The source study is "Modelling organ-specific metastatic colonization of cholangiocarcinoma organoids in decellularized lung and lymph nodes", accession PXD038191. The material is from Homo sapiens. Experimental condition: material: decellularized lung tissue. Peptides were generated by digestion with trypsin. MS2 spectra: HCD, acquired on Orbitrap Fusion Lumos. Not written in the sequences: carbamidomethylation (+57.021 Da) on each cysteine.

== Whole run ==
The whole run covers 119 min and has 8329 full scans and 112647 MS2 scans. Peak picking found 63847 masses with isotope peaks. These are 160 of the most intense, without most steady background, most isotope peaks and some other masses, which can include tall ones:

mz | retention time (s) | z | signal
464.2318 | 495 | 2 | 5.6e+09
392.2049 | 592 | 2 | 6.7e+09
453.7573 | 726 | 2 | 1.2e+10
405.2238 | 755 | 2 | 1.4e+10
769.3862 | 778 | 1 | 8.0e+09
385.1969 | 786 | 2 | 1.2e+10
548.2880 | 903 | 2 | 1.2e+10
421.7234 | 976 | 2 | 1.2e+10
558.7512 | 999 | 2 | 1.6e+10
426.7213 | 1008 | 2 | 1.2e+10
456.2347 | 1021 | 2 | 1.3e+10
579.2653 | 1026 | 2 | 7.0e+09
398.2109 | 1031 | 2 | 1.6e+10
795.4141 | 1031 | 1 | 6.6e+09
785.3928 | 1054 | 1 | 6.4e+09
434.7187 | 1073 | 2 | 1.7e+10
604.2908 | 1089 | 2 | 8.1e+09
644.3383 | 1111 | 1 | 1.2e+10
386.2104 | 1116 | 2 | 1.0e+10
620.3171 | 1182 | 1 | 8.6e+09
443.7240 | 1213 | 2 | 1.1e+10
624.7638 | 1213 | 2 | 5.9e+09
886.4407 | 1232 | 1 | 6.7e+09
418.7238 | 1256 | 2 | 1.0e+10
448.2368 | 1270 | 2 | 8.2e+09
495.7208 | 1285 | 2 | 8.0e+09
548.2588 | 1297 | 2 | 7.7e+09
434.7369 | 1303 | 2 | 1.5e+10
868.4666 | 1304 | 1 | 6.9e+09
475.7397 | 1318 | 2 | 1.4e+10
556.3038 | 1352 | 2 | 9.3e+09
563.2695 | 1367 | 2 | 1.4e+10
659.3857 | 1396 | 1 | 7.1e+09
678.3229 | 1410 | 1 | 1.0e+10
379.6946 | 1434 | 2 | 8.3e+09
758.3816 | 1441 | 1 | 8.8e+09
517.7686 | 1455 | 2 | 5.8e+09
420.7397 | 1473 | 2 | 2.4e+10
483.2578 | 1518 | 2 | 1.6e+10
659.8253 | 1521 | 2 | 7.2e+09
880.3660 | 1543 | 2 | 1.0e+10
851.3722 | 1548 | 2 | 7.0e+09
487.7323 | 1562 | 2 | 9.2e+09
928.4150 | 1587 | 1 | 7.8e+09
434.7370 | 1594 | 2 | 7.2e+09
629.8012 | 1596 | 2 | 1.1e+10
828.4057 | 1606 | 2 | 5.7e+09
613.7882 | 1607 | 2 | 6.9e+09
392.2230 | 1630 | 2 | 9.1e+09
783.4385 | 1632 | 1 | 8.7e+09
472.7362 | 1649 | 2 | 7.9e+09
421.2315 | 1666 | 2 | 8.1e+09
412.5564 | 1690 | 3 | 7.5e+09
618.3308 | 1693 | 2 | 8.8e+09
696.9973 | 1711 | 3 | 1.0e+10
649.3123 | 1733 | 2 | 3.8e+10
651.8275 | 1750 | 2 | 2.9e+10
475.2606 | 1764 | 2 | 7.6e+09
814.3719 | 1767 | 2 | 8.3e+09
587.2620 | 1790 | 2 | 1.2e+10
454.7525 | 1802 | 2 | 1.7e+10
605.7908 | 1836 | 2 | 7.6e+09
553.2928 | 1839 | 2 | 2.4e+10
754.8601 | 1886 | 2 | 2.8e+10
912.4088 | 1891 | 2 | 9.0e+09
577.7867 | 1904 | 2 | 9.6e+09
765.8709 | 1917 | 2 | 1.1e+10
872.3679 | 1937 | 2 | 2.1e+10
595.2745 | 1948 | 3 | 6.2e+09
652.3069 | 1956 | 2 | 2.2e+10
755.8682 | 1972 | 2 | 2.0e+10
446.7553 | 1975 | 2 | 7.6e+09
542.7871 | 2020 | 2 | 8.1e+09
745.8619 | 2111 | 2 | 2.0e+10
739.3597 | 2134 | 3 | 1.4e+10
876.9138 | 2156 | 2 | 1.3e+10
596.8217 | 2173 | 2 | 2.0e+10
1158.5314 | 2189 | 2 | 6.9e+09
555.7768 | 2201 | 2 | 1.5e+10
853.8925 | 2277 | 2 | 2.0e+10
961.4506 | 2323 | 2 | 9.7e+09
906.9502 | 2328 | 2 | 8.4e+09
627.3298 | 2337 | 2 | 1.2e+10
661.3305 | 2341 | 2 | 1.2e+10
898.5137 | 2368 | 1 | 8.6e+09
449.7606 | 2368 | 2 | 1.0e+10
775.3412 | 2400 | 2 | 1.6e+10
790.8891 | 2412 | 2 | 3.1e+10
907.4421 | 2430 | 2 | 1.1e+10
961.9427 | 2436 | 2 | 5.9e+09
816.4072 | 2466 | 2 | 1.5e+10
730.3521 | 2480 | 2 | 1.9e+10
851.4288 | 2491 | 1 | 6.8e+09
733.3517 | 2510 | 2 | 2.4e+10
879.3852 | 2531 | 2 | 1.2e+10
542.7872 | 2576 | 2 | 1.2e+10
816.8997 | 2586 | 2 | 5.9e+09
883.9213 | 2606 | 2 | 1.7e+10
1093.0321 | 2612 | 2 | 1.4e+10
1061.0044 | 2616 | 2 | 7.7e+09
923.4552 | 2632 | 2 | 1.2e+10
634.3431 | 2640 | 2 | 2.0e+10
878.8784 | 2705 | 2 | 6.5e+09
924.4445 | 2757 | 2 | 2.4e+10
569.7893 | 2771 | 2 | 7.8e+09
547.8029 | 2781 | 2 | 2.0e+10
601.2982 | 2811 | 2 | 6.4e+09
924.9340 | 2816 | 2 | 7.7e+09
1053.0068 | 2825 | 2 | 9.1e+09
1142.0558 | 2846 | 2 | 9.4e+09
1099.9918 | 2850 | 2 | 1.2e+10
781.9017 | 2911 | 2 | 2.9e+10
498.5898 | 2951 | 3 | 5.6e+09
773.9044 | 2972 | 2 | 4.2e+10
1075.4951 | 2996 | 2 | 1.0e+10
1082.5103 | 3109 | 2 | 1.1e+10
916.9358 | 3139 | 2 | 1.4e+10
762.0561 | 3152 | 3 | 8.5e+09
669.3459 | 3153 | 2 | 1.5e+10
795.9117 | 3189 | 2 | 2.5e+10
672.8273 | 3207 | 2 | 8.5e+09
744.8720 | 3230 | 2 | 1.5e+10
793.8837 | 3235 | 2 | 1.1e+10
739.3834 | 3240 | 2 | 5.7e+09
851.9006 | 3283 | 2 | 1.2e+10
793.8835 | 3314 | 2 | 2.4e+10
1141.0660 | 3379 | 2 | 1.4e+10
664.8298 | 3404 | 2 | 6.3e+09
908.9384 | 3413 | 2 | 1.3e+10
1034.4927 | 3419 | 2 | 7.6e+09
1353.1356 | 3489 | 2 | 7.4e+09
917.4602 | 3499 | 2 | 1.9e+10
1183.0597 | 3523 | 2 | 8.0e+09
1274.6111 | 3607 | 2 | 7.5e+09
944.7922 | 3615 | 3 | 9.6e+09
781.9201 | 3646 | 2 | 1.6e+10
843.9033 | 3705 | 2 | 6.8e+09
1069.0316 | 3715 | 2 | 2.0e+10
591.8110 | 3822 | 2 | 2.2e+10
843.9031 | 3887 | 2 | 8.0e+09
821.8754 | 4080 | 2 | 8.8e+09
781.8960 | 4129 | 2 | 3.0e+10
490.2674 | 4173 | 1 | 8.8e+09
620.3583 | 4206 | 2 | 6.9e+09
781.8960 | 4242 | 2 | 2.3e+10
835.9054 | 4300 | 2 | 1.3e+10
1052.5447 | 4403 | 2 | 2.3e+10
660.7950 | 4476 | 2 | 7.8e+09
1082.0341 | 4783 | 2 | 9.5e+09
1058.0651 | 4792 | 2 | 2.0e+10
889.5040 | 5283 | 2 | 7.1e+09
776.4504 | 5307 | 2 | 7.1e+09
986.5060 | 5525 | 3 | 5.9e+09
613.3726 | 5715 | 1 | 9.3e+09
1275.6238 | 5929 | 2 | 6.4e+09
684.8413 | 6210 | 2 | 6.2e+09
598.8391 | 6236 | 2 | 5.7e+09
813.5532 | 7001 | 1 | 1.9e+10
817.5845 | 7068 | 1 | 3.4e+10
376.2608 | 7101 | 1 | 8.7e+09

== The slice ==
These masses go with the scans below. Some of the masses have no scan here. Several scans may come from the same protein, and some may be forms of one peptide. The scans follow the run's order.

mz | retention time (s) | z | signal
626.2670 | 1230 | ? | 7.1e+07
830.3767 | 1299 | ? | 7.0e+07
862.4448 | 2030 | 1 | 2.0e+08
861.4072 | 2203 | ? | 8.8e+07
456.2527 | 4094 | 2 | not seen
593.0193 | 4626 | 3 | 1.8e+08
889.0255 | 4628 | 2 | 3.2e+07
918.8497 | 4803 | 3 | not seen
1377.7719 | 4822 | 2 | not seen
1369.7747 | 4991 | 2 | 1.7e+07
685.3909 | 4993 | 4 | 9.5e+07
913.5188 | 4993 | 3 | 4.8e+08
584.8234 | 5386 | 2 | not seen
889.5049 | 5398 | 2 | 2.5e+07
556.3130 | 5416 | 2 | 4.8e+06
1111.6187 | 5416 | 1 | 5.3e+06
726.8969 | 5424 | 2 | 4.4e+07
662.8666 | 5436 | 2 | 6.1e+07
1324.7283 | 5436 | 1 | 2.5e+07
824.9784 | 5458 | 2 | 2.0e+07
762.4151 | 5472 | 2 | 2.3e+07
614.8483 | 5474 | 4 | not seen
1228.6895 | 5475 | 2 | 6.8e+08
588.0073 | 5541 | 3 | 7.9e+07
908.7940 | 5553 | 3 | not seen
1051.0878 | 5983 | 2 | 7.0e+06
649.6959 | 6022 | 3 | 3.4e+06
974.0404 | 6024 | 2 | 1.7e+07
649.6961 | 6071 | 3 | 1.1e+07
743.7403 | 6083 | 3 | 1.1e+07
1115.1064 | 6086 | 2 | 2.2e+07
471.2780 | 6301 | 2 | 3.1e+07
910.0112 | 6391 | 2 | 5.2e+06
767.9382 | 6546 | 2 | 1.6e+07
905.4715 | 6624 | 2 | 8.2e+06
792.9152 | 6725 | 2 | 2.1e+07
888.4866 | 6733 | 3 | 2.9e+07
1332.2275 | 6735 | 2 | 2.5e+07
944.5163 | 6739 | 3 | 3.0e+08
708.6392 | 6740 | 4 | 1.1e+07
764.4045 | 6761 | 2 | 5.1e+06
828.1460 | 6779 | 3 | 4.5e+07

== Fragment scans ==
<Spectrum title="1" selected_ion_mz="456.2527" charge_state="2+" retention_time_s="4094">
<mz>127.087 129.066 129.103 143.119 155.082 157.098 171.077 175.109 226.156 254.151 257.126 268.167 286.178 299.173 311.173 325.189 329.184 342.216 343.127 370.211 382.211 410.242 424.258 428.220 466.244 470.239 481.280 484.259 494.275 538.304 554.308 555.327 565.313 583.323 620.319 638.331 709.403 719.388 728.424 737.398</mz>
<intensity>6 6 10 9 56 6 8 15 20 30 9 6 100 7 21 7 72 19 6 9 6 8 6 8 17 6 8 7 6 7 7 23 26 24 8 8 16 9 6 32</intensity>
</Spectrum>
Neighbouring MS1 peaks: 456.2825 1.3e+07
Peaks accounted for:
- y2, 175.109
- y4, 329.184
- b2, 129.066
- b4, 257.126
- b5, 370.211
- b7, 484.259
- b8, 583.323
- b10, 737.398
- y2-H2O, 157.098
- y4-H2O, 311.173
- b7-H2O, 466.244
- b8-H2O, 565.313
- b10-H2O, 719.388
- a5, 342.216
- a8, 555.327
- a10, 709.403
- GVP internal, 254.151
- GAGL internal, 299.173
Peptide candidates:
1) AGAGLGGVPGVG, 99%
From: Elastin (ELN, P15502)

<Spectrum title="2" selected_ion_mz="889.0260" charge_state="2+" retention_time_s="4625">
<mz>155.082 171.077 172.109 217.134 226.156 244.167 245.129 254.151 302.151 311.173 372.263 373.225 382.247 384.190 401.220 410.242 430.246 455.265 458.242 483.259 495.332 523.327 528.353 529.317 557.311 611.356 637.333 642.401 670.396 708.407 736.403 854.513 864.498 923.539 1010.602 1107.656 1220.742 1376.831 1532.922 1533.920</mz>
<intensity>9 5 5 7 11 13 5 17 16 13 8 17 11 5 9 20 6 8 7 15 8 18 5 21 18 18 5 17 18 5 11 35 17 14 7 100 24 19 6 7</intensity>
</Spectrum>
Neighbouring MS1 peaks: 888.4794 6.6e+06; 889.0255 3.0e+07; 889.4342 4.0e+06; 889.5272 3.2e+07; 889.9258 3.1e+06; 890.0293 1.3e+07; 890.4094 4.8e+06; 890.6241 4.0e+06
Peaks accounted for:
- y2, 244.167
- y3, 372.263
- y5, 528.353
- y9, 854.513
- y11, 1010.602
- y12, 1107.656
- y13, 1220.742
- y15, 1376.831
- y17, 1532.922
- b2, 245.129
- b3, 302.151
- b4, 401.220
- b5, 458.242
- b6, 557.311
- b7, 670.396
- b10, 923.539
- y2-H2O, 226.156
- a2, 217.134
- a4, 373.225
- a5, 430.246
- a6, 529.317
- a7, 642.401
- PG internal, 155.082
- PGV internal, 254.151
- PGVG internal, 311.173
- GVKP internal, 382.247
- PTGAG internal, 384.190
- PGVGV internal, 410.242
- PTGAGV internal, 483.259
- PGVGVL internal, 523.327
- y17 iso1, 1533.920
Peptide candidates:
1) FPGVGVLPGVPTGAGVKPK, 99%
From: Elastin (ELN, P15502)

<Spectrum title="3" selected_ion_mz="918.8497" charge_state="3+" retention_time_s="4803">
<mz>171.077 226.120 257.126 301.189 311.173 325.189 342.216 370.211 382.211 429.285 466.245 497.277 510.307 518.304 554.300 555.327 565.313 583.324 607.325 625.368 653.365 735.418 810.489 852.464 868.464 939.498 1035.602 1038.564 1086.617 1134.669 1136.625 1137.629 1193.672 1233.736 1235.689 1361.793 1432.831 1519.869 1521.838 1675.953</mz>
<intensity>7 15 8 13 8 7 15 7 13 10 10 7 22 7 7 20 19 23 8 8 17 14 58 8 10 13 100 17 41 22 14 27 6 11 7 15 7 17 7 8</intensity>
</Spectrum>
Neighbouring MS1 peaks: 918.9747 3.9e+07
Peaks accounted for:
- y3, 301.189
- y4, 429.285
- y9, 810.489
- y11, 1035.602
- y11++, 518.304
- y12, 1134.669
- y13, 1233.736
- y15, 1361.793
- y16, 1432.831
- y17, 1519.869
- y19, 1675.953
- y25++, 1086.617
- b4, 257.126
- b5, 370.211
- b8, 583.324
- b11, 852.464
- b16, 1235.689
- b7-H2O, 466.245
- b8-H2O, 565.313
- a5, 342.216
- a8, 555.327
- P[Oxidation]G internal, 171.077
- PQ internal, 226.120
- VPQ internal, 325.189
- PGAGV internal, 382.211
- P[Oxidation]GVGGL internal, 497.277
- PGAGVK internal, 510.307
Peptide candidates:
1) AGAGLGGVP[Oxidation]GVGGLGVSAGAVVPQPGAGVKPGK, 40%
2) anything else, 60%
From: Elastin (ELN, P15502), if the peptide is right

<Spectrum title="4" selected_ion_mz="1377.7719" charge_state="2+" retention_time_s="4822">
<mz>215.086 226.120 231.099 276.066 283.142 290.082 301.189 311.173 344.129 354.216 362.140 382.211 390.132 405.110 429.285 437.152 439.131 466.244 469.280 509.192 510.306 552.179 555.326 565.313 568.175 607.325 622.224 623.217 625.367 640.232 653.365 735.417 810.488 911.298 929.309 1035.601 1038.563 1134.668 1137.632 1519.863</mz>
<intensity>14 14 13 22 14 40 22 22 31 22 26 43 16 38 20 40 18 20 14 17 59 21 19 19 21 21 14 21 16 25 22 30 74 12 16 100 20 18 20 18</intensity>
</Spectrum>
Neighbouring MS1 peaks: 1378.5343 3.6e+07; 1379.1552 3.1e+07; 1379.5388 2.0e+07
Peaks accounted for:
- y3, 301.189
- y4, 429.285
- y9, 810.488
- y11, 1035.601
- y12, 1134.668
- y17, 1519.863
- b7-H2O, 466.244
- b8-H2O, 565.313
- PGA internal, 226.120
- QPG internal, 283.142
- PGAGV internal, 382.211
- PGAGVK internal, 510.306
Peptide candidates:
1) AGAGLGGVP[Oxidation]GVGGLGVSAGAVVPQPGAGVKPGK, 35%
2) anything else, 65%
From: Elastin (ELN, P15502), if the peptide is right

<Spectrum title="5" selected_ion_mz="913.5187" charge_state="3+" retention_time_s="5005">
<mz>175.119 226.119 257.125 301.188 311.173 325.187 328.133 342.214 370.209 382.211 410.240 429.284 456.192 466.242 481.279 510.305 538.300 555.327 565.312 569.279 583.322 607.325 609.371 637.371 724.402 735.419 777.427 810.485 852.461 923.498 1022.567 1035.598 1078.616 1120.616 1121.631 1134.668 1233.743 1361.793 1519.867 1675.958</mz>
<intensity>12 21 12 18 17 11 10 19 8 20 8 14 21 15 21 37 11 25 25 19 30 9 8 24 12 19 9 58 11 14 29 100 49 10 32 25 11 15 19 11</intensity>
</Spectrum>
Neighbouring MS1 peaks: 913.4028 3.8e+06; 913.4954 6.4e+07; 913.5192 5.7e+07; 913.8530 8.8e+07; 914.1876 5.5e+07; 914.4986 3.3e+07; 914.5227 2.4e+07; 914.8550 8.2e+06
Against scan 1, the neutral mass is about 1827.04 Da heavier. Recurring here: scan 1's b4, b5 and b8.
Peaks accounted for:
- y3, 301.188
- y4, 429.284
- y9, 810.485
- y11, 1035.598
- y12, 1134.668
- y13, 1233.743
- y15, 1361.793
- y17, 1519.867
- y19, 1675.958
- y25++, 1078.616
- b4, 257.125
- b5, 370.209
- b8, 583.322
- b15, 1120.616
- b7-H2O, 466.242
- b8-H2O, 565.312
- a5, 342.214
- a8, 555.327
- PQ internal, 226.119
- GGVP internal, 311.173
- VPQ internal, 325.187
- PGAGV internal, 382.211
- PGVGGL internal, 481.279
- PGAGVK internal, 510.305
Peptide candidates:
1) AGAGLGGVPGVGGLGVSAGAVVPQPGAGVKPGK, 90%
From: Elastin (ELN, P15502)

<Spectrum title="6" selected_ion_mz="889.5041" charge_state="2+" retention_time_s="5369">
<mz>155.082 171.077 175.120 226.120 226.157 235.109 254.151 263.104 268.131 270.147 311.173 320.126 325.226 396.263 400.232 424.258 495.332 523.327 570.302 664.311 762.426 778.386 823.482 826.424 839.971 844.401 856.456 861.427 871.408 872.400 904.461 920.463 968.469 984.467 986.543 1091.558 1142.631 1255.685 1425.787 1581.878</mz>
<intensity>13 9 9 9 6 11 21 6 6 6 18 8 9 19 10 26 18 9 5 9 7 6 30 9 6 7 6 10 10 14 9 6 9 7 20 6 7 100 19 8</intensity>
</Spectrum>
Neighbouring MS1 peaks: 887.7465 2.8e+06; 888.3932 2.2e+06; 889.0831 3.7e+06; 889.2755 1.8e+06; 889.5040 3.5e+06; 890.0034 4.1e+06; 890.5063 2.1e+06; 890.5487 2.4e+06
Peaks accounted for:
- y1, 175.120
- y4, 400.232
- y9, 823.482
- y10, 986.543
- y12, 1142.631
- y13, 1255.685
- y15, 1425.787
- y17, 1581.878
- y18++, 839.971
- b3, 254.151
- b6, 523.327
- a3, 226.157
- a6, 495.332
- PG internal, 155.082
- P[Oxidation]G internal, 171.077
- PGA internal, 226.120
- P[Oxidation]GV internal, 270.147
- PGVG internal, 311.173
- PGVGL internal, 424.258
Peptide candidates:
1) VPGVGLP[Oxidation]GVYPGGVLPGAR, 90%
From: Elastin (ELN, P15502)

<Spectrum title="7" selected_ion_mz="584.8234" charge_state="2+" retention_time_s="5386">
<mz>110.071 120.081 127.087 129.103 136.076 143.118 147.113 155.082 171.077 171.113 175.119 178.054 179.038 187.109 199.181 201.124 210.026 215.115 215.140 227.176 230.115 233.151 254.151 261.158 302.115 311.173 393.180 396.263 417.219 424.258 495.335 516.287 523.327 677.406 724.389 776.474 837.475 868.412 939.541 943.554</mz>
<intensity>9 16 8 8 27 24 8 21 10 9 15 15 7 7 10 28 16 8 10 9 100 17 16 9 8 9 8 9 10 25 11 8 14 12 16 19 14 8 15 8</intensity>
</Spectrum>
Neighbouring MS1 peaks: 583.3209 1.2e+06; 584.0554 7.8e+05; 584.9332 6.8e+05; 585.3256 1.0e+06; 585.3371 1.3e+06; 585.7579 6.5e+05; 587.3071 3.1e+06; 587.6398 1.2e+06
Peaks accounted for:
- y3, 230.115
- y4, 393.180
- b3, 254.151
- b6, 523.327
- b8, 677.406
- b9, 776.474
- b10, 939.541
- a6, 495.335
- PGVG internal, 311.173
- PGVY internal, 417.219
- PGVGL internal, 424.258
- imm Y, 136.076
Peptide candidates:
1) VPGVGLPGVYPGG, 85%
2) anything else, 15%
From: Elastin (ELN, P15502)

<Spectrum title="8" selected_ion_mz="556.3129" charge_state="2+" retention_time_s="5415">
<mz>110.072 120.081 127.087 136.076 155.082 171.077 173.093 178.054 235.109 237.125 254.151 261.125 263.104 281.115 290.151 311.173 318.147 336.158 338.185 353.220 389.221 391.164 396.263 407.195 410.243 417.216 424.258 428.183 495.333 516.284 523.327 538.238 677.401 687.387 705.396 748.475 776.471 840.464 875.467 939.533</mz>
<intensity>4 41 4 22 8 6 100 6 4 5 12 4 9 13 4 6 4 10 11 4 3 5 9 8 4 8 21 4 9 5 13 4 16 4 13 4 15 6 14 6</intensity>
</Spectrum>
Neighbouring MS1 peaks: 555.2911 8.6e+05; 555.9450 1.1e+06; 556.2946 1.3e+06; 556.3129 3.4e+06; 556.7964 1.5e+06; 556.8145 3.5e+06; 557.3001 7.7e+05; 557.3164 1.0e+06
Compared with scan 7, this peptide measures about 57.02 Da lighter. Shared peaks include that scan's b3, b6, b8, b9 and b10. Shifted by that mass: scan 7's y3 to 173.093 (y2 here), y4 to 336.158 (y3 here).
Peaks accounted for:
- y2, 173.093
- y3, 336.158
- b3, 254.151
- b4, 353.220
- b5, 410.243
- b6, 523.327
- b8, 677.401
- b9, 776.471
- b10, 939.533
- y2-H2O, 155.082
- y3-H2O, 318.147
- y4-H2O, 417.216
- a6, 495.333
- a9, 748.475
- YP internal, 261.125
- PGVG internal, 311.173
- PGVGL internal, 424.258
- imm Y, 136.076
Peptide candidates:
1) VPGVGLPGVYPG, 99%
From: Elastin (ELN, P15502)

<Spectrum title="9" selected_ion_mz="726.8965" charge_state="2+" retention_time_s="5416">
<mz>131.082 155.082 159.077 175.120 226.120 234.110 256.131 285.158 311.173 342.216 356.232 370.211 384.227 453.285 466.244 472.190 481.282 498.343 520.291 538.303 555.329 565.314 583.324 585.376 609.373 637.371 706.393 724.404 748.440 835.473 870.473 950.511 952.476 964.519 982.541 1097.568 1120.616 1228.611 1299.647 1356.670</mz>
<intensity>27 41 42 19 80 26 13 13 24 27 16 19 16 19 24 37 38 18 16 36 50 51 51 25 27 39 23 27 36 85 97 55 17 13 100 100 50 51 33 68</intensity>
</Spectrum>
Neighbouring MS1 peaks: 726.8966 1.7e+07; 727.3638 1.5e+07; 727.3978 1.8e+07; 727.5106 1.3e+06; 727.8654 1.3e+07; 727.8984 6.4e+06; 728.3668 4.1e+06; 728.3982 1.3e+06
Compared with scan 1, the neutral mass is about 541.29 Da heavier. Recurring here: scan 1's b5 and b8. Shifted by that mass: that scan's y4 to 870.473 (y11 here).
Peaks accounted for:
- y3, 234.110
- y11, 870.473
- b5, 370.211
- b8, 583.324
- b13, 950.511
- b15, 1120.616
- b7-H2O, 466.244
- b8-H2O, 565.314
- a5, 342.216
- a8, 555.329
- GLGG internal, 285.158
- GGVP internal, 311.173
- PGVGGL internal, 481.282
Peptide candidates:
1) AGAGLGGVPGVGGLGVSAG, 90%
From: Elastin (ELN, P15502)

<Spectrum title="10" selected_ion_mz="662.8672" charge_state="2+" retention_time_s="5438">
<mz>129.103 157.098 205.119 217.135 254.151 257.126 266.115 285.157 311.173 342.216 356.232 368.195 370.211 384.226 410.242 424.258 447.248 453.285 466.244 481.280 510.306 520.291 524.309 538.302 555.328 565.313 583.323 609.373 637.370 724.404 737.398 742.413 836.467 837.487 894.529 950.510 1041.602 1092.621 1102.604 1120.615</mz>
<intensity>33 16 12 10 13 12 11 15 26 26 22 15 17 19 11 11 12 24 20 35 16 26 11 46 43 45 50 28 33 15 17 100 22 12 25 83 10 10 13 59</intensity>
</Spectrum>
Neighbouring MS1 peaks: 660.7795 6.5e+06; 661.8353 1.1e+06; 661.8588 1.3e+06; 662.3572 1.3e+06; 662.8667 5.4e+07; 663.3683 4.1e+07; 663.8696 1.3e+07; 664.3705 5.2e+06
Compared with scan 9, this peptide measures about 128.06 Da lighter. Shared peaks include scan 9's b5, b8, b13 and b15. Shifted by that mass: scan 9's y11 to 742.413 (y9 here).
Peaks accounted for:
- y2, 205.119
- y9, 742.413
- b4, 257.126
- b5, 370.211
- b8, 583.323
- b10, 737.398
- b11, 836.467
- b13, 950.510
- b15, 1120.615
- y9-H2O, 724.404
- b7-H2O, 466.244
- b8-H2O, 565.313
- b15-H2O, 1102.604
- a5, 342.216
- a8, 555.328
- a15, 1092.621
- GV-CO internal, 129.103
- GV internal, 157.098
- GVP internal, 254.151
- GLGG internal, 285.157
- GGVP internal, 311.173
- PGVGG internal, 368.195
- PGVGGL internal, 481.280
Peptide candidates:
1) AGAGLGGVPGVGGLGVS, 90%
From: Elastin (ELN, P15502)

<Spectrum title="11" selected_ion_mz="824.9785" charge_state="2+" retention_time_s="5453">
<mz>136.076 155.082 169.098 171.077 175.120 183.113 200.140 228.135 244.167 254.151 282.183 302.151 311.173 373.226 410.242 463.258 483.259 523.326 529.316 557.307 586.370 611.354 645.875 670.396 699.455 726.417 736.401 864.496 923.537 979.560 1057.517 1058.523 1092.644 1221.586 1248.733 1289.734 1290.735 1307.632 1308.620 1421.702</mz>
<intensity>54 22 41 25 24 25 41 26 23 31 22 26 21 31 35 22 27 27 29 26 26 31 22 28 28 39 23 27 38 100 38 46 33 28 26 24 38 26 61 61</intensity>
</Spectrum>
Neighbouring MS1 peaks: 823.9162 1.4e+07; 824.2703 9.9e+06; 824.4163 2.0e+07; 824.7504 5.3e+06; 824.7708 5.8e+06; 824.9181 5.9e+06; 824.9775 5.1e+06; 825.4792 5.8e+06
Compared with scan 2, the neutral mass is about 128.09 Da lighter. The peaks in common include that scan's b3, b6, b7 and b10. Moved by the same mass: that scan's y3 to 244.167 (y2 here), y9 to 726.417 (y8 here), y12 to 979.560 (y11 here), y13 to 1092.644 (y12 here), y15 to 1248.733 (y14 here).
Peaks accounted for:
- y2, 244.167
- y8, 726.417
- y11, 979.560
- y12, 1092.644
- y14, 1248.733
- b3, 302.151
- b6, 557.307
- b7, 670.396
- b10, 923.537
- y7-H2O, 611.354
- y10-H2O, 864.496
- a6, 529.316
- AGV internal, 228.135
- PGV internal, 254.151
- PGVG internal, 311.173
- PGVGV internal, 410.242
- PTGAGV internal, 483.259
- PGVGVL internal, 523.326
Peptide candidates:
1) FPGVGVLPGVPTGAGVKP, 90%
From: Elastin (ELN, P15502)

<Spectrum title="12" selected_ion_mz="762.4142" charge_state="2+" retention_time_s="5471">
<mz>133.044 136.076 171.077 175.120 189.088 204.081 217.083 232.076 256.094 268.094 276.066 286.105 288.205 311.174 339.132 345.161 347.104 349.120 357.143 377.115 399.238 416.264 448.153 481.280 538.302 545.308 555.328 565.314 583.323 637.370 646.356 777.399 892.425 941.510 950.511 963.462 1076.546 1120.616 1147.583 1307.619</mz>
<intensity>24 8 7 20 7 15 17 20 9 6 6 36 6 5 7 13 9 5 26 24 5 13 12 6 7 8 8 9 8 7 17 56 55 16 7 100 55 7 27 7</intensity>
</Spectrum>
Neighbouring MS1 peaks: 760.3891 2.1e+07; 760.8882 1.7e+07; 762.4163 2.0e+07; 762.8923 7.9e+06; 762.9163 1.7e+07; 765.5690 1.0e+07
Relative to scan 9, this peptide measures about 71.04 Da heavier. Recurring here: that scan's b8, b13 and b15. Moved by the same mass: that scan's y11 to 941.510 (y12 here).
Peaks accounted for:
- y12, 941.510
- b8, 583.323
- b13, 950.511
- b15, 1120.616
- b8-H2O, 565.314
- a8, 555.328
Peptide candidates:
1) AGAGLGGVPGVGGLGVSAGA, 60%
2) anything else, 40%
From: Elastin (ELN, P15502), if the peptide is right

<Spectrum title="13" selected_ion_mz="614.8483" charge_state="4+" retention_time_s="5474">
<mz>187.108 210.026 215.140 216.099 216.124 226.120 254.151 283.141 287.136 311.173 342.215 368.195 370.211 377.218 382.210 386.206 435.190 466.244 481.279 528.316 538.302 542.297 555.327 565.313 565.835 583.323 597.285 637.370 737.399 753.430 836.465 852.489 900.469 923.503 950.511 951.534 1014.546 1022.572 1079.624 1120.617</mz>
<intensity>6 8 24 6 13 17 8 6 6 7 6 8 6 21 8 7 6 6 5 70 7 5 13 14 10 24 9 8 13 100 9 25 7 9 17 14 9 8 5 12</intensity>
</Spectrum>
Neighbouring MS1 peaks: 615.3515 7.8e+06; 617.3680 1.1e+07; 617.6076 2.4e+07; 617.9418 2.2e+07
Compared with scan 5, the neutral mass is about 282.17 Da lighter. The peaks in common include scan 5's b5, b8 and b15. Moved by the same mass: that scan's y9 to 528.316 (y6 here), y11 to 753.430 (y8 here), y15 to 1079.624 (y12 here).
Peaks accounted for:
- y6, 528.316
- y8, 753.430
- y8++, 377.218
- y12, 1079.624
- b5, 370.211
- b8, 583.323
- b10, 737.399
- b11, 836.465
- b13, 950.511
- b15, 1120.617
- b7-H2O, 466.244
- b8-H2O, 565.313
- a5, 342.215
- a8, 555.327
- VS internal, 187.108
- SAG internal, 216.099
- PQ internal, 226.120
- GVP internal, 254.151
- QPG internal, 283.141
- SAGA internal, 287.136
- GGVP internal, 311.173
- PGVGG internal, 368.195
- PGAGV internal, 382.210
- PGVGGL internal, 481.279
Peptide candidates:
1) AGAGLGGVPGVGGLGVSAGAVVPQPGAGVK, 90%
From: Elastin (ELN, P15502)

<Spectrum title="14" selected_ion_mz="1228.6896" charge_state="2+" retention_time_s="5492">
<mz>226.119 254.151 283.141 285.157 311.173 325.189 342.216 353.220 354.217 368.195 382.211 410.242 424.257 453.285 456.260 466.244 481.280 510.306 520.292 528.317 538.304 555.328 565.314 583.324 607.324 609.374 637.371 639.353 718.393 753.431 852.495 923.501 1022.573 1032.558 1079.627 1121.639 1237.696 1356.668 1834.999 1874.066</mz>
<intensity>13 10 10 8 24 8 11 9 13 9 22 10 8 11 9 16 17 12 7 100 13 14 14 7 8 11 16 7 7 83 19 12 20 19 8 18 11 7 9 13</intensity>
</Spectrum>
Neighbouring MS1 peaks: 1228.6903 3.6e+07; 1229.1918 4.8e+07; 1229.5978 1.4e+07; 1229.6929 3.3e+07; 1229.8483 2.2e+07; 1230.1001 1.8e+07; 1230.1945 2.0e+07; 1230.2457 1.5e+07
Same neutral mass as scan 13, at another charge and at about the same time. Shared peaks include that scan's b8, y6, y8 and y12.
Peaks accounted for:
- y6, 528.317
- y8, 753.431
- y9, 852.495
- y12, 1079.627
- y14, 1237.696
- y22, 1874.066
- b8, 583.324
- y7-NH3, 639.353
- b7-H2O, 466.244
- b8-H2O, 565.314
- a8, 555.328
- PQ internal, 226.119
- GVP internal, 254.151
- QPG internal, 283.141
- GLGG internal, 285.157
- GGVP internal, 311.173
- VPQ internal, 325.189
- VPGV internal, 353.220
- PGVGG internal, 368.195
- PGAGV internal, 382.211
- VVPQ internal, 424.257
- PGVGGL internal, 481.280
Peptide candidates:
1) AGAGLGGVPGVGGLGVSAGAVVPQPGAGVK, 60%
2) anything else, 40%
From: Elastin (ELN, P15502), if the peptide is right

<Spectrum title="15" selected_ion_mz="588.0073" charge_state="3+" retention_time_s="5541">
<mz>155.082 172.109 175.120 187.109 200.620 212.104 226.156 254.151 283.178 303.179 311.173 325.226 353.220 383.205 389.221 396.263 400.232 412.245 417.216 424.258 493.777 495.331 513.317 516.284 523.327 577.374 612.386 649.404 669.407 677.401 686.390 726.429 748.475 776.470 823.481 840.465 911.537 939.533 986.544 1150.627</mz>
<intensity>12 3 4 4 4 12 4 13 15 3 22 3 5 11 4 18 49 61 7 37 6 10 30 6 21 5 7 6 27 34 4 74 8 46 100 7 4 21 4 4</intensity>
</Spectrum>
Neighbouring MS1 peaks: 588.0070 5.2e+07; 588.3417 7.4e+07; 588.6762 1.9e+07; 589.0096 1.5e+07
Compared with scan 6, this peptide measures about 15.99 Da lighter. Shared peaks include scan 6's b3, b6, y1, y4, y9 and y10.
Peaks accounted for:
- y1, 175.120
- y3, 303.179
- y4, 400.232
- y4++, 200.620
- y5, 513.317
- y6, 612.386
- y7, 669.407
- y8, 726.429
- y9, 823.481
- y9++, 412.245
- y10, 986.544
- y10++, 493.777
- b3, 254.151
- b4, 353.220
- b6, 523.327
- b8, 677.401
- b9, 776.470
- b10, 939.533
- b13, 1150.627
- y4-NH3, 383.205
- a3, 226.156
- a4, 325.226
- a6, 495.331
- a8, 649.404
- a9, 748.475
- a10, 911.537
- PG internal, 155.082
- PGG internal, 212.104
- PGVG internal, 311.173
- PGVY internal, 417.216
- PGVGL internal, 424.258
Peptide candidates:
1) VPGVGLPGVYPGGVLPGAR, 99%
From: Elastin (ELN, P15502)

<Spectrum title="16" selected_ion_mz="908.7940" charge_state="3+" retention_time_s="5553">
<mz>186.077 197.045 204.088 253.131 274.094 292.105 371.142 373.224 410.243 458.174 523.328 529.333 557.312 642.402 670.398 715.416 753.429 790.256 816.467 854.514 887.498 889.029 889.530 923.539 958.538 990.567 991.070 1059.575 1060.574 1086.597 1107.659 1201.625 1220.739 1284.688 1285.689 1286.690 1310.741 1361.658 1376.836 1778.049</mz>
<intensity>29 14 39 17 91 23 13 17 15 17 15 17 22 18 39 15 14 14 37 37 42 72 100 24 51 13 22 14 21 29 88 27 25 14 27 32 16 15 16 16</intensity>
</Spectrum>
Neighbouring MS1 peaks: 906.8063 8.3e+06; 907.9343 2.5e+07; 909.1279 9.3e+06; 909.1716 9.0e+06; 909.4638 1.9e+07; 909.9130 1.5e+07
Peaks accounted for: none
Peptide candidates: no peptide assigned

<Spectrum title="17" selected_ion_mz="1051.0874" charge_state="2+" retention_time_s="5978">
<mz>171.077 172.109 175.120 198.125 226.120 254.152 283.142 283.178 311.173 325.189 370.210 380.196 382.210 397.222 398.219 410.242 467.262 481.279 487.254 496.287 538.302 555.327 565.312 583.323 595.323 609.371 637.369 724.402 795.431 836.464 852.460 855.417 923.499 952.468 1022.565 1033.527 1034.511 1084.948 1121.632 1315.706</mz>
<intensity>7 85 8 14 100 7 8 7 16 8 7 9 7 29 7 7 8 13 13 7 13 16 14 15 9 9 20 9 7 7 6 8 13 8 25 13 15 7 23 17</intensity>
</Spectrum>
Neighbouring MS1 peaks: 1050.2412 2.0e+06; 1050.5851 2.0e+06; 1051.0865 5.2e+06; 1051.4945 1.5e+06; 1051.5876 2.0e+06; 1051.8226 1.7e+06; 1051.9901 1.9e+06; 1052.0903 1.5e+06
Relative to scan 13, this peptide measures about 355.20 Da lighter. The peaks in common include scan 13's b5, b8 and b11.
Peaks accounted for:
- y8, 724.402
- y9, 795.431
- b5, 370.210
- b8, 583.323
- b11, 836.464
- y3-H2O, 283.142
- y4-H2O, 380.196
- b8-H2O, 565.312
- a3, 172.109
- a8, 555.327
- GVP internal, 254.152
- GGVP internal, 311.173
- VPQ internal, 325.189
- PGVGGL internal, 481.279
Peptide candidates:
1) AGAGLGGVPGVGGLGVSAGAVVPQPG, 60%
2) anything else, 40%
From: Elastin (ELN, P15502), if the peptide is right

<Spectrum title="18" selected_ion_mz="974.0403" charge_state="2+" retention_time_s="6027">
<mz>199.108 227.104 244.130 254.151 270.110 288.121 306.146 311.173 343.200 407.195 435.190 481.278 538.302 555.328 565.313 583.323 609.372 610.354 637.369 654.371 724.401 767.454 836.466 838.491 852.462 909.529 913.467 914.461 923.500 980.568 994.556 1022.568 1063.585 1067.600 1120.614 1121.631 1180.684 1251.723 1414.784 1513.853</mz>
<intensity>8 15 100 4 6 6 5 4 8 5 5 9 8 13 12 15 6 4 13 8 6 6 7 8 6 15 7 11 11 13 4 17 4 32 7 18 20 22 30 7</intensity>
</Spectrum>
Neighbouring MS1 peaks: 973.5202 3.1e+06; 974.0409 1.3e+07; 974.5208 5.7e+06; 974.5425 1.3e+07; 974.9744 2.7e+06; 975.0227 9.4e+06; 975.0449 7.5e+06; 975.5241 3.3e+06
Relative to scan 13, this peptide measures about 509.30 Da lighter. The peaks in common include scan 13's b8, b11 and b15. Moved by the same mass: that scan's y8 to 244.130 (y2 here).
Peaks accounted for:
- y2, 244.130
- y3, 343.200
- b8, 583.323
- b11, 836.466
- b14, 1063.585
- b15, 1120.614
- y2-NH3, 227.104
- b8-H2O, 565.313
- a8, 555.328
- GVP internal, 254.151
- GGVP internal, 311.173
- PGVGGL internal, 481.278
Peptide candidates:
1) AGAGLGGVPGVGGLGVSAGAVVPQ, 90%
From: Elastin (ELN, P15502)

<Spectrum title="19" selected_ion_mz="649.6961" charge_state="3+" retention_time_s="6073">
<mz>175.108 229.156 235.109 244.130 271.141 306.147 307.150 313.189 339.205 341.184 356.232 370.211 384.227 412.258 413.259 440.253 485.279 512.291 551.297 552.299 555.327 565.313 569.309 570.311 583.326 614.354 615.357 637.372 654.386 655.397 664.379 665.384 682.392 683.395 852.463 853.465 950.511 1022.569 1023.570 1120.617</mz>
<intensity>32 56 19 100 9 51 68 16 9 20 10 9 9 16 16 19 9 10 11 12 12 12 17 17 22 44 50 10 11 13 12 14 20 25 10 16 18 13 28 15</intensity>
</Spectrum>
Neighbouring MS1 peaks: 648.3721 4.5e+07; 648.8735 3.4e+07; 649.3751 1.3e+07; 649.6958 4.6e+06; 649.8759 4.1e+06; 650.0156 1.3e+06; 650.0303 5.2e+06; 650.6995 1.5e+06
Same neutral mass as scan 18, in a different charge state. Recurring here: scan 18's b8, b15 and y2.
Peaks accounted for:
- y2, 244.130
- b5, 370.211
- b8, 583.326
- b13, 950.511
- b15, 1120.617
- b8-H2O, 565.313
- a8, 555.327
Peptide candidates:
1) AGAGLGGVPGVGGLGVSAGAVVPQ, 60%
2) anything else, 40%
From: Elastin (ELN, P15502), if the peptide is right

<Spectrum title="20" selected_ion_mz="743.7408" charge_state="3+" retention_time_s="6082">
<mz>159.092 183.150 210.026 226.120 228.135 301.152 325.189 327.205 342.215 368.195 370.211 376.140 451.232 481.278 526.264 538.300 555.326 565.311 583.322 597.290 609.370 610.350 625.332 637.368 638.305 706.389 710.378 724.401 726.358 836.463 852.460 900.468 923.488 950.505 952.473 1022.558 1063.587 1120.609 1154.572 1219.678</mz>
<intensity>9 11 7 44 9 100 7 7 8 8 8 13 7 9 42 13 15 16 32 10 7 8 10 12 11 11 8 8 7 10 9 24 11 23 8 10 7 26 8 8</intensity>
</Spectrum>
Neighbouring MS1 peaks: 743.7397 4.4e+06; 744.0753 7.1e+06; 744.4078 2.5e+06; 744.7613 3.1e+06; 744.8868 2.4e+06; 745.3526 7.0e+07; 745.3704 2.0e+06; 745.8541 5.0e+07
Relative to scan 13, this peptide measures about 227.16 Da lighter. Shared peaks include scan 13's b5, b8, b11, b13 and b15. Shifted by that mass: that scan's y6 to 301.152 (y4 here), y8 to 526.264 (y6 here), y12 to 852.460 (y10 here).
Peaks accounted for:
- y4, 301.152
- y6, 526.264
- y7, 625.332
- y8, 724.401
- y10, 852.460
- y11, 923.488
- b5, 370.211
- b8, 583.322
- b11, 836.463
- b13, 950.505
- b14, 1063.587
- b15, 1120.609
- b16, 1219.678
- b8-H2O, 565.311
- a5, 342.215
- a8, 555.326
- PQ internal, 226.120
- GLG internal, 228.135
- VPQ internal, 325.189
- LGGV internal, 327.205
- PGVGG internal, 368.195
- PQPGA internal, 451.232
- PGVGGL internal, 481.278
Peptide candidates:
1) AGAGLGGVPGVGGLGVSAGAVVPQPGAG, 90%
From: Elastin (ELN, P15502)

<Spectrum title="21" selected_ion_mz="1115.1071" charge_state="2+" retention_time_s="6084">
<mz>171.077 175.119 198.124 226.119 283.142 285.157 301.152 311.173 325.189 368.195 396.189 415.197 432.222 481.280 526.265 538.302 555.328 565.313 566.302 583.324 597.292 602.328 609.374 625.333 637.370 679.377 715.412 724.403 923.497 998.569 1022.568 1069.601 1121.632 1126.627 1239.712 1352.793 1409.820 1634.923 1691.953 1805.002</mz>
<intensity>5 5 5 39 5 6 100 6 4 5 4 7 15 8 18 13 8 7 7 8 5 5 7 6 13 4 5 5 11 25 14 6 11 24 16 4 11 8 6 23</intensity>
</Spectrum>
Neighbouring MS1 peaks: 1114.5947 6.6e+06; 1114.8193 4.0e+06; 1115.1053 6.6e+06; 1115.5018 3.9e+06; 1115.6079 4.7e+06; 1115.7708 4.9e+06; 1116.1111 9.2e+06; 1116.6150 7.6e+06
Same neutral mass as scan 20, at another charge and at about the same time. The peaks in common include scan 20's b8, y4, y6, y7, y8 and y11.
Peaks accounted for:
- y4, 301.152
- y6, 526.265
- y7, 625.333
- y8, 724.403
- y11, 923.497
- b8, 583.324
- y4-H2O, 283.142
- b8-H2O, 565.313
- a8, 555.328
- PGA internal, 226.119
- GLGG internal, 285.157
- GGVP internal, 311.173
- VPQ internal, 325.189
- PGVGG internal, 368.195
- PGVGGL internal, 481.280
Peptide candidates:
1) AGAGLGGVPGVGGLGVSAGAVVPQPGAG, 60%
2) anything else, 40%
From: Elastin (ELN, P15502), if the peptide is right

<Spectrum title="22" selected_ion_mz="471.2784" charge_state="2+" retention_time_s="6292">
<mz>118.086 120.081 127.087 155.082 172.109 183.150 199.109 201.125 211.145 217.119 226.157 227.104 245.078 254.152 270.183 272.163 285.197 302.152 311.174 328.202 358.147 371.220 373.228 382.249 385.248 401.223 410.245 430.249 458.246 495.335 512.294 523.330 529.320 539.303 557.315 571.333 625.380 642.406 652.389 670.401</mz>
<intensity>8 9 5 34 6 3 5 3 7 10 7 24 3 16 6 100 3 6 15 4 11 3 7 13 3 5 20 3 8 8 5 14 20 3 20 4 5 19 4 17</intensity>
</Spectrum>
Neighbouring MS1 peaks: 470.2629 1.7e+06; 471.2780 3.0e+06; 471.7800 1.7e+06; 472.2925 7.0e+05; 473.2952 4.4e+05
Relative to scan 11, this peptide measures about 707.40 Da lighter. Recurring here: scan 11's b3, b6 and b7. Moved by the same mass: that scan's y11 to 272.163 (y3 here), y12 to 385.248 (y4 here).
Peaks accounted for:
- y1, 118.086
- y3, 272.163
- y4, 385.248
- b3, 302.152
- b4, 401.223
- b5, 458.246
- b6, 557.315
- b7, 670.401
- y3-H2O, 254.152
- b6-H2O, 539.303
- b7-H2O, 652.389
- a4, 373.228
- a5, 430.249
- a6, 529.320
- a7, 642.406
- GVL internal, 270.183
- PGVG internal, 311.174
- PGVGV internal, 410.245
- PGVGVL internal, 523.330
- imm F, 120.081
Peptide candidates:
1) FPGVGVLPGV, 99%
From: Elastin (ELN, P15502)

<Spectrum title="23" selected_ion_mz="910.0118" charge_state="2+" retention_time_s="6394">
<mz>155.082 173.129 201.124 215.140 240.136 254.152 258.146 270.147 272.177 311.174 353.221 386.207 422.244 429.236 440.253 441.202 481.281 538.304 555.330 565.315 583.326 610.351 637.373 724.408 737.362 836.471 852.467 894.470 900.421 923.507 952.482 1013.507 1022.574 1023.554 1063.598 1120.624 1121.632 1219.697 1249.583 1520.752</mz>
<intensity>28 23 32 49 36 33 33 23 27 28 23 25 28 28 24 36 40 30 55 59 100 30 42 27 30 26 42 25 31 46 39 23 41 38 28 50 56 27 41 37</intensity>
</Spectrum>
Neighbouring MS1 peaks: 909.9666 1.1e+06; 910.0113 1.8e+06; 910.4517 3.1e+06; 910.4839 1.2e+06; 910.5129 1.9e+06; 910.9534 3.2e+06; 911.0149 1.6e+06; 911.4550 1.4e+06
Compared with scan 18, this peptide measures about 128.06 Da lighter. Shared peaks include that scan's b8, b11, b14 and b15. Shifted by that mass: that scan's y3 to 215.140 (y2 here).
Peaks accounted for:
- y2, 215.140
- b8, 583.326
- b11, 836.471
- b14, 1063.598
- b15, 1120.624
- b16, 1219.697
- y14-H2O, 1121.632
- b8-H2O, 565.315
- a8, 555.330
- VSA-H2O internal, 240.136
- GVP internal, 254.152
- VSA internal, 258.146
- GGVP internal, 311.174
- VPGV internal, 353.221
- PGVGGL internal, 481.281
Peptide candidates:
1) AGAGLGGVPGVGGLGVSAGAVVP, 90%
From: Elastin (ELN, P15502)

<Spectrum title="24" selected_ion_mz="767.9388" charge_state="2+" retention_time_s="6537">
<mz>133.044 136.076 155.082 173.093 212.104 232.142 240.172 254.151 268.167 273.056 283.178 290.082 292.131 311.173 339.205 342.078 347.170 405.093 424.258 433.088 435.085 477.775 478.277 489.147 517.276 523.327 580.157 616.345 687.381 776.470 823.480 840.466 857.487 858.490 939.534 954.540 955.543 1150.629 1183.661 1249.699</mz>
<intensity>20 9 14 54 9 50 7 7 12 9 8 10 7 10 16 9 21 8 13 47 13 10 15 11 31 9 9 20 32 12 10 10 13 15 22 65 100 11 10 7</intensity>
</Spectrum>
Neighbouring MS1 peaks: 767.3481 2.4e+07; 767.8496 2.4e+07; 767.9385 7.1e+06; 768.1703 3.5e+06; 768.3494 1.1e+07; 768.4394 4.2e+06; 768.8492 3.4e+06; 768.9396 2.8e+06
Compared with scan 15, the neutral mass is about 227.14 Da lighter. Shared peaks include that scan's b3, b6, b9, b10 and b13. Moved by the same mass: scan 15's y4 to 173.093 (y2 here).
Peaks accounted for:
- y2, 173.093
- b3, 254.151
- b6, 523.327
- b9, 776.470
- b10, 939.534
- b13, 1150.629
- b14, 1249.699
- y2-H2O, 155.082
- y3-H2O, 268.167
- imm Y, 136.076
Peptide candidates:
1) VPGVGLPGVYPGGVLPG, 90%
From: Elastin (ELN, P15502)

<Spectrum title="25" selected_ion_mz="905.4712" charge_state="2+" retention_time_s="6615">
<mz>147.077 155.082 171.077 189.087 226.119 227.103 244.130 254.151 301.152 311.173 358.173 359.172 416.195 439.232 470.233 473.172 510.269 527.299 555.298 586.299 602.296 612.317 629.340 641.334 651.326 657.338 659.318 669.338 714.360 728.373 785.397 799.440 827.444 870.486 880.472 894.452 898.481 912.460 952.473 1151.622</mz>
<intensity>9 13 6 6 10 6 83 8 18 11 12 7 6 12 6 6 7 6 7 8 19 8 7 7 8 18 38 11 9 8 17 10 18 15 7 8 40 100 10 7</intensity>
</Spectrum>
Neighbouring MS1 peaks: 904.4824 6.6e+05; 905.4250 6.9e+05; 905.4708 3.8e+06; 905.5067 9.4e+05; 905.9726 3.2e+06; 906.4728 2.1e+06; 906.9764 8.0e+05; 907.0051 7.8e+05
Peaks accounted for:
- y1, 147.077
- y2, 244.130
- y3, 301.152
- y4, 358.173
- y6, 602.296
- y7, 659.318
- y10, 912.460
- b3, 226.119
- b6, 439.232
- b7, 510.269
- b8, 657.338
- b9, 728.373
- b10, 785.397
- b11, 898.481
- b14, 1151.622
- y2-NH3, 227.103
- b11-H2O, 880.472
- a8, 629.340
- a11, 870.486
- PG internal, 155.082
- PGV internal, 254.151
- PGVG internal, 311.173
- GPFG internal, 359.172
- PGVGPF internal, 555.298
Peptide candidates:
1) APGVGGAFAGIPGVGPFGGPQ, 99%
From: Elastin (ELN, P15502)

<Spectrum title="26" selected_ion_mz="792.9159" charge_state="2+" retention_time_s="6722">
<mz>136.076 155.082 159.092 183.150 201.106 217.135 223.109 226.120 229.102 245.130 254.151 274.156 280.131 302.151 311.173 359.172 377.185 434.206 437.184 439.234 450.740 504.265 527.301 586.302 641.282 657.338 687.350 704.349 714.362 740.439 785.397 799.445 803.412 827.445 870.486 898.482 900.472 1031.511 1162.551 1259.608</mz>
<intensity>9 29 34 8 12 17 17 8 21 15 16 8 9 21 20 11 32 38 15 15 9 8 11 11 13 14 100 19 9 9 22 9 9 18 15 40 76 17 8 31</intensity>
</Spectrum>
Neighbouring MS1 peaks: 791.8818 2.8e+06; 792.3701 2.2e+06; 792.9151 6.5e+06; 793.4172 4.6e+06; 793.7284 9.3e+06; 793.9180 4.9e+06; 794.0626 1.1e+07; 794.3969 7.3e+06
Against scan 25, the neutral mass is about 225.11 Da lighter. Recurring here: scan 25's b3, b6, b8, b10 and b11. Shifted by that mass: scan 25's y6 to 377.185 (y4 here), y7 to 434.206 (y5 here), y10 to 687.350 (y8 here).
Peaks accounted for:
- y3, 280.131
- y4, 377.185
- y5, 434.206
- y8, 687.350
- b3, 226.120
- b6, 439.234
- b8, 657.338
- b10, 785.397
- b11, 898.482
- y4-H2O, 359.172
- a11, 870.486
- PGV internal, 254.151
- GPF internal, 302.151
- PGVG internal, 311.173
Peptide candidates:
1) APGVGGAFAGIPGVGPFGG, 90%
From: Elastin (ELN, P15502)

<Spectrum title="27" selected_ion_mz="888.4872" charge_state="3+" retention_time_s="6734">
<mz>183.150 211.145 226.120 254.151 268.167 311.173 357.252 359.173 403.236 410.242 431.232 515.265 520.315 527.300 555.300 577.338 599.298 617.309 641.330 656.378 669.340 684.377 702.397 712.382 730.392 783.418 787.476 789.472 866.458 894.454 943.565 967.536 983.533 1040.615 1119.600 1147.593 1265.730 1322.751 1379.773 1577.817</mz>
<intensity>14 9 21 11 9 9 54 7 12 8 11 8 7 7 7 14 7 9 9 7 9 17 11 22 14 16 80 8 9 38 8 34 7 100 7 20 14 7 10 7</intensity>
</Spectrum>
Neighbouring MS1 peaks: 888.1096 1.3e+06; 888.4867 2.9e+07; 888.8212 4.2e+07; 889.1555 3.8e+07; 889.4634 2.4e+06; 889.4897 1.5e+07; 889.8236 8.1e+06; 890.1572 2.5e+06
Peaks accounted for:
- y3, 357.252
- y4, 520.315
- y5, 577.338
- y7, 787.476
- y9, 943.565
- y10, 1040.615
- y12, 1265.730
- y13, 1322.751
- y14, 1379.773
- y20++, 967.536
- b8, 617.309
- b9, 730.392
- b12, 983.533
- b8-H2O, 599.298
- b9-H2O, 712.382
- b11-H2O, 866.458
- b14-H2O, 1119.600
- a9, 702.397
- IP-CO internal, 183.150
- IP internal, 211.145
- PQ internal, 226.120
- PGV internal, 254.151
- GIP internal, 268.167
- PGVG internal, 311.173
- GPFG internal, 359.173
- PLGY internal, 431.232
Peptide candidates:
1) GVGGAFAGIPGVGPFGGPQPGVPLGYPIK, 90%
From: Elastin (ELN, P15502)

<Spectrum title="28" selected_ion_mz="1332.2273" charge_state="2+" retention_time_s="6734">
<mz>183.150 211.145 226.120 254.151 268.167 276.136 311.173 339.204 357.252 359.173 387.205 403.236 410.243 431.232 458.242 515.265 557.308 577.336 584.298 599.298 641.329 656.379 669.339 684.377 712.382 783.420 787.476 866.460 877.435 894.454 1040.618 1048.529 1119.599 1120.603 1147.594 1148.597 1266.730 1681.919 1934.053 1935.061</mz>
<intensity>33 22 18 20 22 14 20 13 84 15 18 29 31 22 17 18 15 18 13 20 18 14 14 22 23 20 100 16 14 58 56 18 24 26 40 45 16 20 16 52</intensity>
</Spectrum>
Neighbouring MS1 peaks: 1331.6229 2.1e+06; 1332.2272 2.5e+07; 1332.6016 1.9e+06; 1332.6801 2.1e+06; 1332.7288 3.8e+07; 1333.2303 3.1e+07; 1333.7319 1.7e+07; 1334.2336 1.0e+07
Same neutral mass as scan 27, at another charge and at about the same time. Shared peaks include that scan's y3, y5, y7 and y10.
Peaks accounted for:
- y3, 357.252
- y5, 577.336
- y7, 787.476
- y10, 1040.618
- y20, 1934.053
- b8-H2O, 599.298
- b9-H2O, 712.382
- b11-H2O, 866.460
- b14-H2O, 1119.599
- PGV internal, 254.151
- GIP internal, 268.167
- GAF internal, 276.136
- PGVG internal, 311.173
- AGIP internal, 339.204
- GPFG internal, 359.173
- PLGY internal, 431.232
- b14-H2O iso1, 1120.603
Peptide candidates:
1) GVGGAFAGIPGVGPFGGPQPGVPLGYPIK, 60%
2) anything else, 40%
From: Elastin (ELN, P15502), if the peptide is right

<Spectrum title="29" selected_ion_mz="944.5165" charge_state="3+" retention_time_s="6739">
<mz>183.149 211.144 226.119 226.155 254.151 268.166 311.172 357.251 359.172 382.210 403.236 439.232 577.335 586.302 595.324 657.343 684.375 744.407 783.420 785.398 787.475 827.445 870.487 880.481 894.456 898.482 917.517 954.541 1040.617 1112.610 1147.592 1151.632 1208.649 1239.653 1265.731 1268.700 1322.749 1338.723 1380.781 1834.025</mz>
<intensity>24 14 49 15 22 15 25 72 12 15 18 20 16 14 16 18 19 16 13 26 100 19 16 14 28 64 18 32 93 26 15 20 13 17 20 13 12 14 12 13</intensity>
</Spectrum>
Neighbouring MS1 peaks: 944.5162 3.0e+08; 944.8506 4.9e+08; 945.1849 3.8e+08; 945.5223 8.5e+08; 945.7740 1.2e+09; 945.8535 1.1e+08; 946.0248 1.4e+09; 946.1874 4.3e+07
Compared with scan 27, this peptide measures about 168.09 Da heavier. The peaks in common include scan 27's y3, y5, y7, y10, y12 and y13. Shifted by that mass: scan 27's b8 to 785.398 (b10 here), b9 to 898.482 (b11 here), b12 to 1151.632 (b14 here).
Peaks accounted for:
- y3, 357.251
- y5, 577.335
- y7, 787.475
- y10, 1040.617
- y12, 1265.731
- y13, 1322.749
- b3, 226.119
- b5, 382.210
- b6, 439.232
- b8, 657.343
- b10, 785.398
- b11, 898.482
- b14, 1151.632
- b15, 1208.649
- a11, 870.487
- IP-CO internal, 183.149
- IP internal, 211.144
- PGV internal, 254.151
- GIP internal, 268.166
- PGVG internal, 311.172
- GPFG internal, 359.172
Peptide candidates:
1) APGVGGAFAGIPGVGPFGGPQPGVPLGYPIK, 90%
From: Elastin (ELN, P15502)

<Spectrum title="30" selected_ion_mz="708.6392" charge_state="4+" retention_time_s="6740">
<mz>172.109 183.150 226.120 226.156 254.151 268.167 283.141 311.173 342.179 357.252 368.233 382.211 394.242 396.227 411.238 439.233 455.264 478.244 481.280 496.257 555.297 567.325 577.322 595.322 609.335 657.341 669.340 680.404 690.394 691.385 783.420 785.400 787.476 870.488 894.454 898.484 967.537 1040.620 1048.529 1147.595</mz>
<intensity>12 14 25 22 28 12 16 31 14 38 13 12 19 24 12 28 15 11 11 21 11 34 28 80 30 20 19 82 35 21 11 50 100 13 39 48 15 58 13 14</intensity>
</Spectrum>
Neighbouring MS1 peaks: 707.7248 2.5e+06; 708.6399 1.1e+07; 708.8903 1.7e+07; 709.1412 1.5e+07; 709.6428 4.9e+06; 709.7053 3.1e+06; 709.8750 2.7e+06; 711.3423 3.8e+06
Same neutral mass as scan 29, in a different charge state and at about the same time. The peaks in common include that scan's b5, b6, b8, b10, b11, y3, y7 and y10.
Peaks accounted for:
- y3, 357.252
- y7, 787.476
- y7++, 394.242
- y10, 1040.620
- y14++, 690.394
- y20++, 967.537
- b3, 226.120
- b5, 382.211
- b6, 439.233
- b8, 657.341
- b10, 785.400
- b11, 898.484
- a6, 411.238
- a11, 870.488
- PGV internal, 254.151
- GIP internal, 268.167
- GPQ internal, 283.141
- PGVG internal, 311.173
- PGVGPF internal, 555.297
Peptide candidates:
1) APGVGGAFAGIPGVGPFGGPQPGVPLGYPIK, 90%
From: Elastin (ELN, P15502)

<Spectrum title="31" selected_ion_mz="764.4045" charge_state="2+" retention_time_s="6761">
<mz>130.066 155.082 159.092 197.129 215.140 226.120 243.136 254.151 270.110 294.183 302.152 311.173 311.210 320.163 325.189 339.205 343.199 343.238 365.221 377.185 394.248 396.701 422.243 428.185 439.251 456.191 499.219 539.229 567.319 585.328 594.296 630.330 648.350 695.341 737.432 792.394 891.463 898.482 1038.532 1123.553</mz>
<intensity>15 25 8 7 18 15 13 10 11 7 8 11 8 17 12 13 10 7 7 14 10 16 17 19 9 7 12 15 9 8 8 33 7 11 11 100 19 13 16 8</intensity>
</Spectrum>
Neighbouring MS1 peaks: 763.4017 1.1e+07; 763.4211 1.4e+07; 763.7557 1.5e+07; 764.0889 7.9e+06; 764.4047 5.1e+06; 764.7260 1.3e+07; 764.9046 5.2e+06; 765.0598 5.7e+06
Against scan 26, the neutral mass is about 57.02 Da lighter. Shared peaks include that scan's b3 and b11. Moved by the same mass: that scan's y4 to 320.163 (y3 here), y5 to 377.185 (y4 here), y8 to 630.330 (y7 here).
Peaks accounted for:
- y3, 320.163
- y4, 377.185
- y7, 630.330
- b3, 226.120
- b4, 325.189
- b11, 898.482
- y3-H2O, 302.152
Peptide candidates:
1) APGVGGAFAGIPGVGPFG, 90%
From: Elastin (ELN, P15502)

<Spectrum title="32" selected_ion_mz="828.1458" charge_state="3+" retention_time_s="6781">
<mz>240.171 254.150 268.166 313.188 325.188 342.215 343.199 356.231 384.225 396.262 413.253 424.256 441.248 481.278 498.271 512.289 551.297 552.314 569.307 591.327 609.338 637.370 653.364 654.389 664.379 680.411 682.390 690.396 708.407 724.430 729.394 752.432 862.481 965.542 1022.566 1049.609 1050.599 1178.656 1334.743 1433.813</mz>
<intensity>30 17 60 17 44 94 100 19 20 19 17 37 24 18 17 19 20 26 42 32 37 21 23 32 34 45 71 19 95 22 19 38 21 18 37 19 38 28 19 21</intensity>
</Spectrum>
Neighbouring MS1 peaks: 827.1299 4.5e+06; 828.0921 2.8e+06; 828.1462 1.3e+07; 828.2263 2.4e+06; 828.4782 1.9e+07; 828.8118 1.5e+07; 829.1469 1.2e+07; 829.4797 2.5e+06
Peaks accounted for: none
Peptide candidates: unidentified

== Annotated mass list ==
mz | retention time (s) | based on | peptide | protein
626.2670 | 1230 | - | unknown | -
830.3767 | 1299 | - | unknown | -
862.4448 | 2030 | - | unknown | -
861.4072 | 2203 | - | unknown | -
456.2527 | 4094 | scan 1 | AGAGLGGVPGVG | ELN
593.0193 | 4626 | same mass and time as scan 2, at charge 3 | FPGVGVLPGVPTGAGVKPK | ELN
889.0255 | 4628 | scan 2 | FPGVGVLPGVPTGAGVKPK | ELN
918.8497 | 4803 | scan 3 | AGAGLGGVP[Oxidation]GVGGLGVSAGAVVPQPGAGVKPGK (only a guess) | ELN, if the peptide is right
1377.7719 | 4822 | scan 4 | AGAGLGGVP[Oxidation]GVGGLGVSAGAVVPQPGAGVKPGK (only a guess) | ELN, if the peptide is right
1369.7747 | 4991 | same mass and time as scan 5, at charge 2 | AGAGLGGVPGVGGLGVSAGAVVPQPGAGVKPGK | ELN
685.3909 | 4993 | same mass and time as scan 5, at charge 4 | AGAGLGGVPGVGGLGVSAGAVVPQPGAGVKPGK | ELN
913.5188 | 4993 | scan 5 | AGAGLGGVPGVGGLGVSAGAVVPQPGAGVKPGK | ELN
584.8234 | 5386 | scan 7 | VPGVGLPGVYPGG | ELN
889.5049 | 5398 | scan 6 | VPGVGLP[Oxidation]GVYPGGVLPGAR | ELN
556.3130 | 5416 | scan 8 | VPGVGLPGVYPG | ELN
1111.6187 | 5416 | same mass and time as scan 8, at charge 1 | VPGVGLPGVYPG | ELN
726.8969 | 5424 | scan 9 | AGAGLGGVPGVGGLGVSAG | ELN
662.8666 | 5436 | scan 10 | AGAGLGGVPGVGGLGVS | ELN
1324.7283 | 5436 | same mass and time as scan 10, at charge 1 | AGAGLGGVPGVGGLGVS | ELN
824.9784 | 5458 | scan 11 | FPGVGVLPGVPTGAGVKP | ELN
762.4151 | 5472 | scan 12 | AGAGLGGVPGVGGLGVSAGA (uncertain) | ELN, if the peptide is right
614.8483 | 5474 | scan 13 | AGAGLGGVPGVGGLGVSAGAVVPQPGAGVK | ELN
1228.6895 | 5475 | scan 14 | AGAGLGGVPGVGGLGVSAGAVVPQPGAGVK (uncertain) | ELN, if the peptide is right
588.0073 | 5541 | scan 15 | VPGVGLPGVYPGGVLPGAR | ELN
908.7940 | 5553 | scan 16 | unknown | -
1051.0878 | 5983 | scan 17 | AGAGLGGVPGVGGLGVSAGAVVPQPG (uncertain) | ELN, if the peptide is right
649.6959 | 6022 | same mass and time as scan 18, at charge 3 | AGAGLGGVPGVGGLGVSAGAVVPQ | ELN
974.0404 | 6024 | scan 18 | AGAGLGGVPGVGGLGVSAGAVVPQ | ELN
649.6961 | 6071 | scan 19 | AGAGLGGVPGVGGLGVSAGAVVPQ (uncertain) | ELN, if the peptide is right
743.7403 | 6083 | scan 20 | AGAGLGGVPGVGGLGVSAGAVVPQPGAG | ELN
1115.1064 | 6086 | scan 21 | AGAGLGGVPGVGGLGVSAGAVVPQPGAG (uncertain) | ELN, if the peptide is right
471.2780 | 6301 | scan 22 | FPGVGVLPGV | ELN
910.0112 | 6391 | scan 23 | AGAGLGGVPGVGGLGVSAGAVVP | ELN
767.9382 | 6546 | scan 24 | VPGVGLPGVYPGGVLPG | ELN
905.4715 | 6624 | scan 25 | APGVGGAFAGIPGVGPFGGPQ | ELN
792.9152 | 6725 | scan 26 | APGVGGAFAGIPGVGPFGG | ELN
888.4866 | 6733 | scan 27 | GVGGAFAGIPGVGPFGGPQPGVPLGYPIK | ELN
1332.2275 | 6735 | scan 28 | GVGGAFAGIPGVGPFGGPQPGVPLGYPIK (uncertain) | ELN, if the peptide is right
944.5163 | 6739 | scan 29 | APGVGGAFAGIPGVGPFGGPQPGVPLGYPIK | ELN
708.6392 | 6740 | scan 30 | APGVGGAFAGIPGVGPFGGPQPGVPLGYPIK | ELN
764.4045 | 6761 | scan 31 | APGVGGAFAGIPGVGPFG | ELN
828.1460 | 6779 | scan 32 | unknown | -

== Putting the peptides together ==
- Scans 1, 2, 5, 6, 7, 8, 9, 10, 11, 13, 15, 18, 20, 22, 23, 24, 25, 26, 27, 29, 30 and 31: 20 peptides of Elastin (ELN, P15502). These scans cover residues 108-209 of its 786 residues. Scans 3, 4, 12, 14, 17, 19, 21 and 28 may belong here too.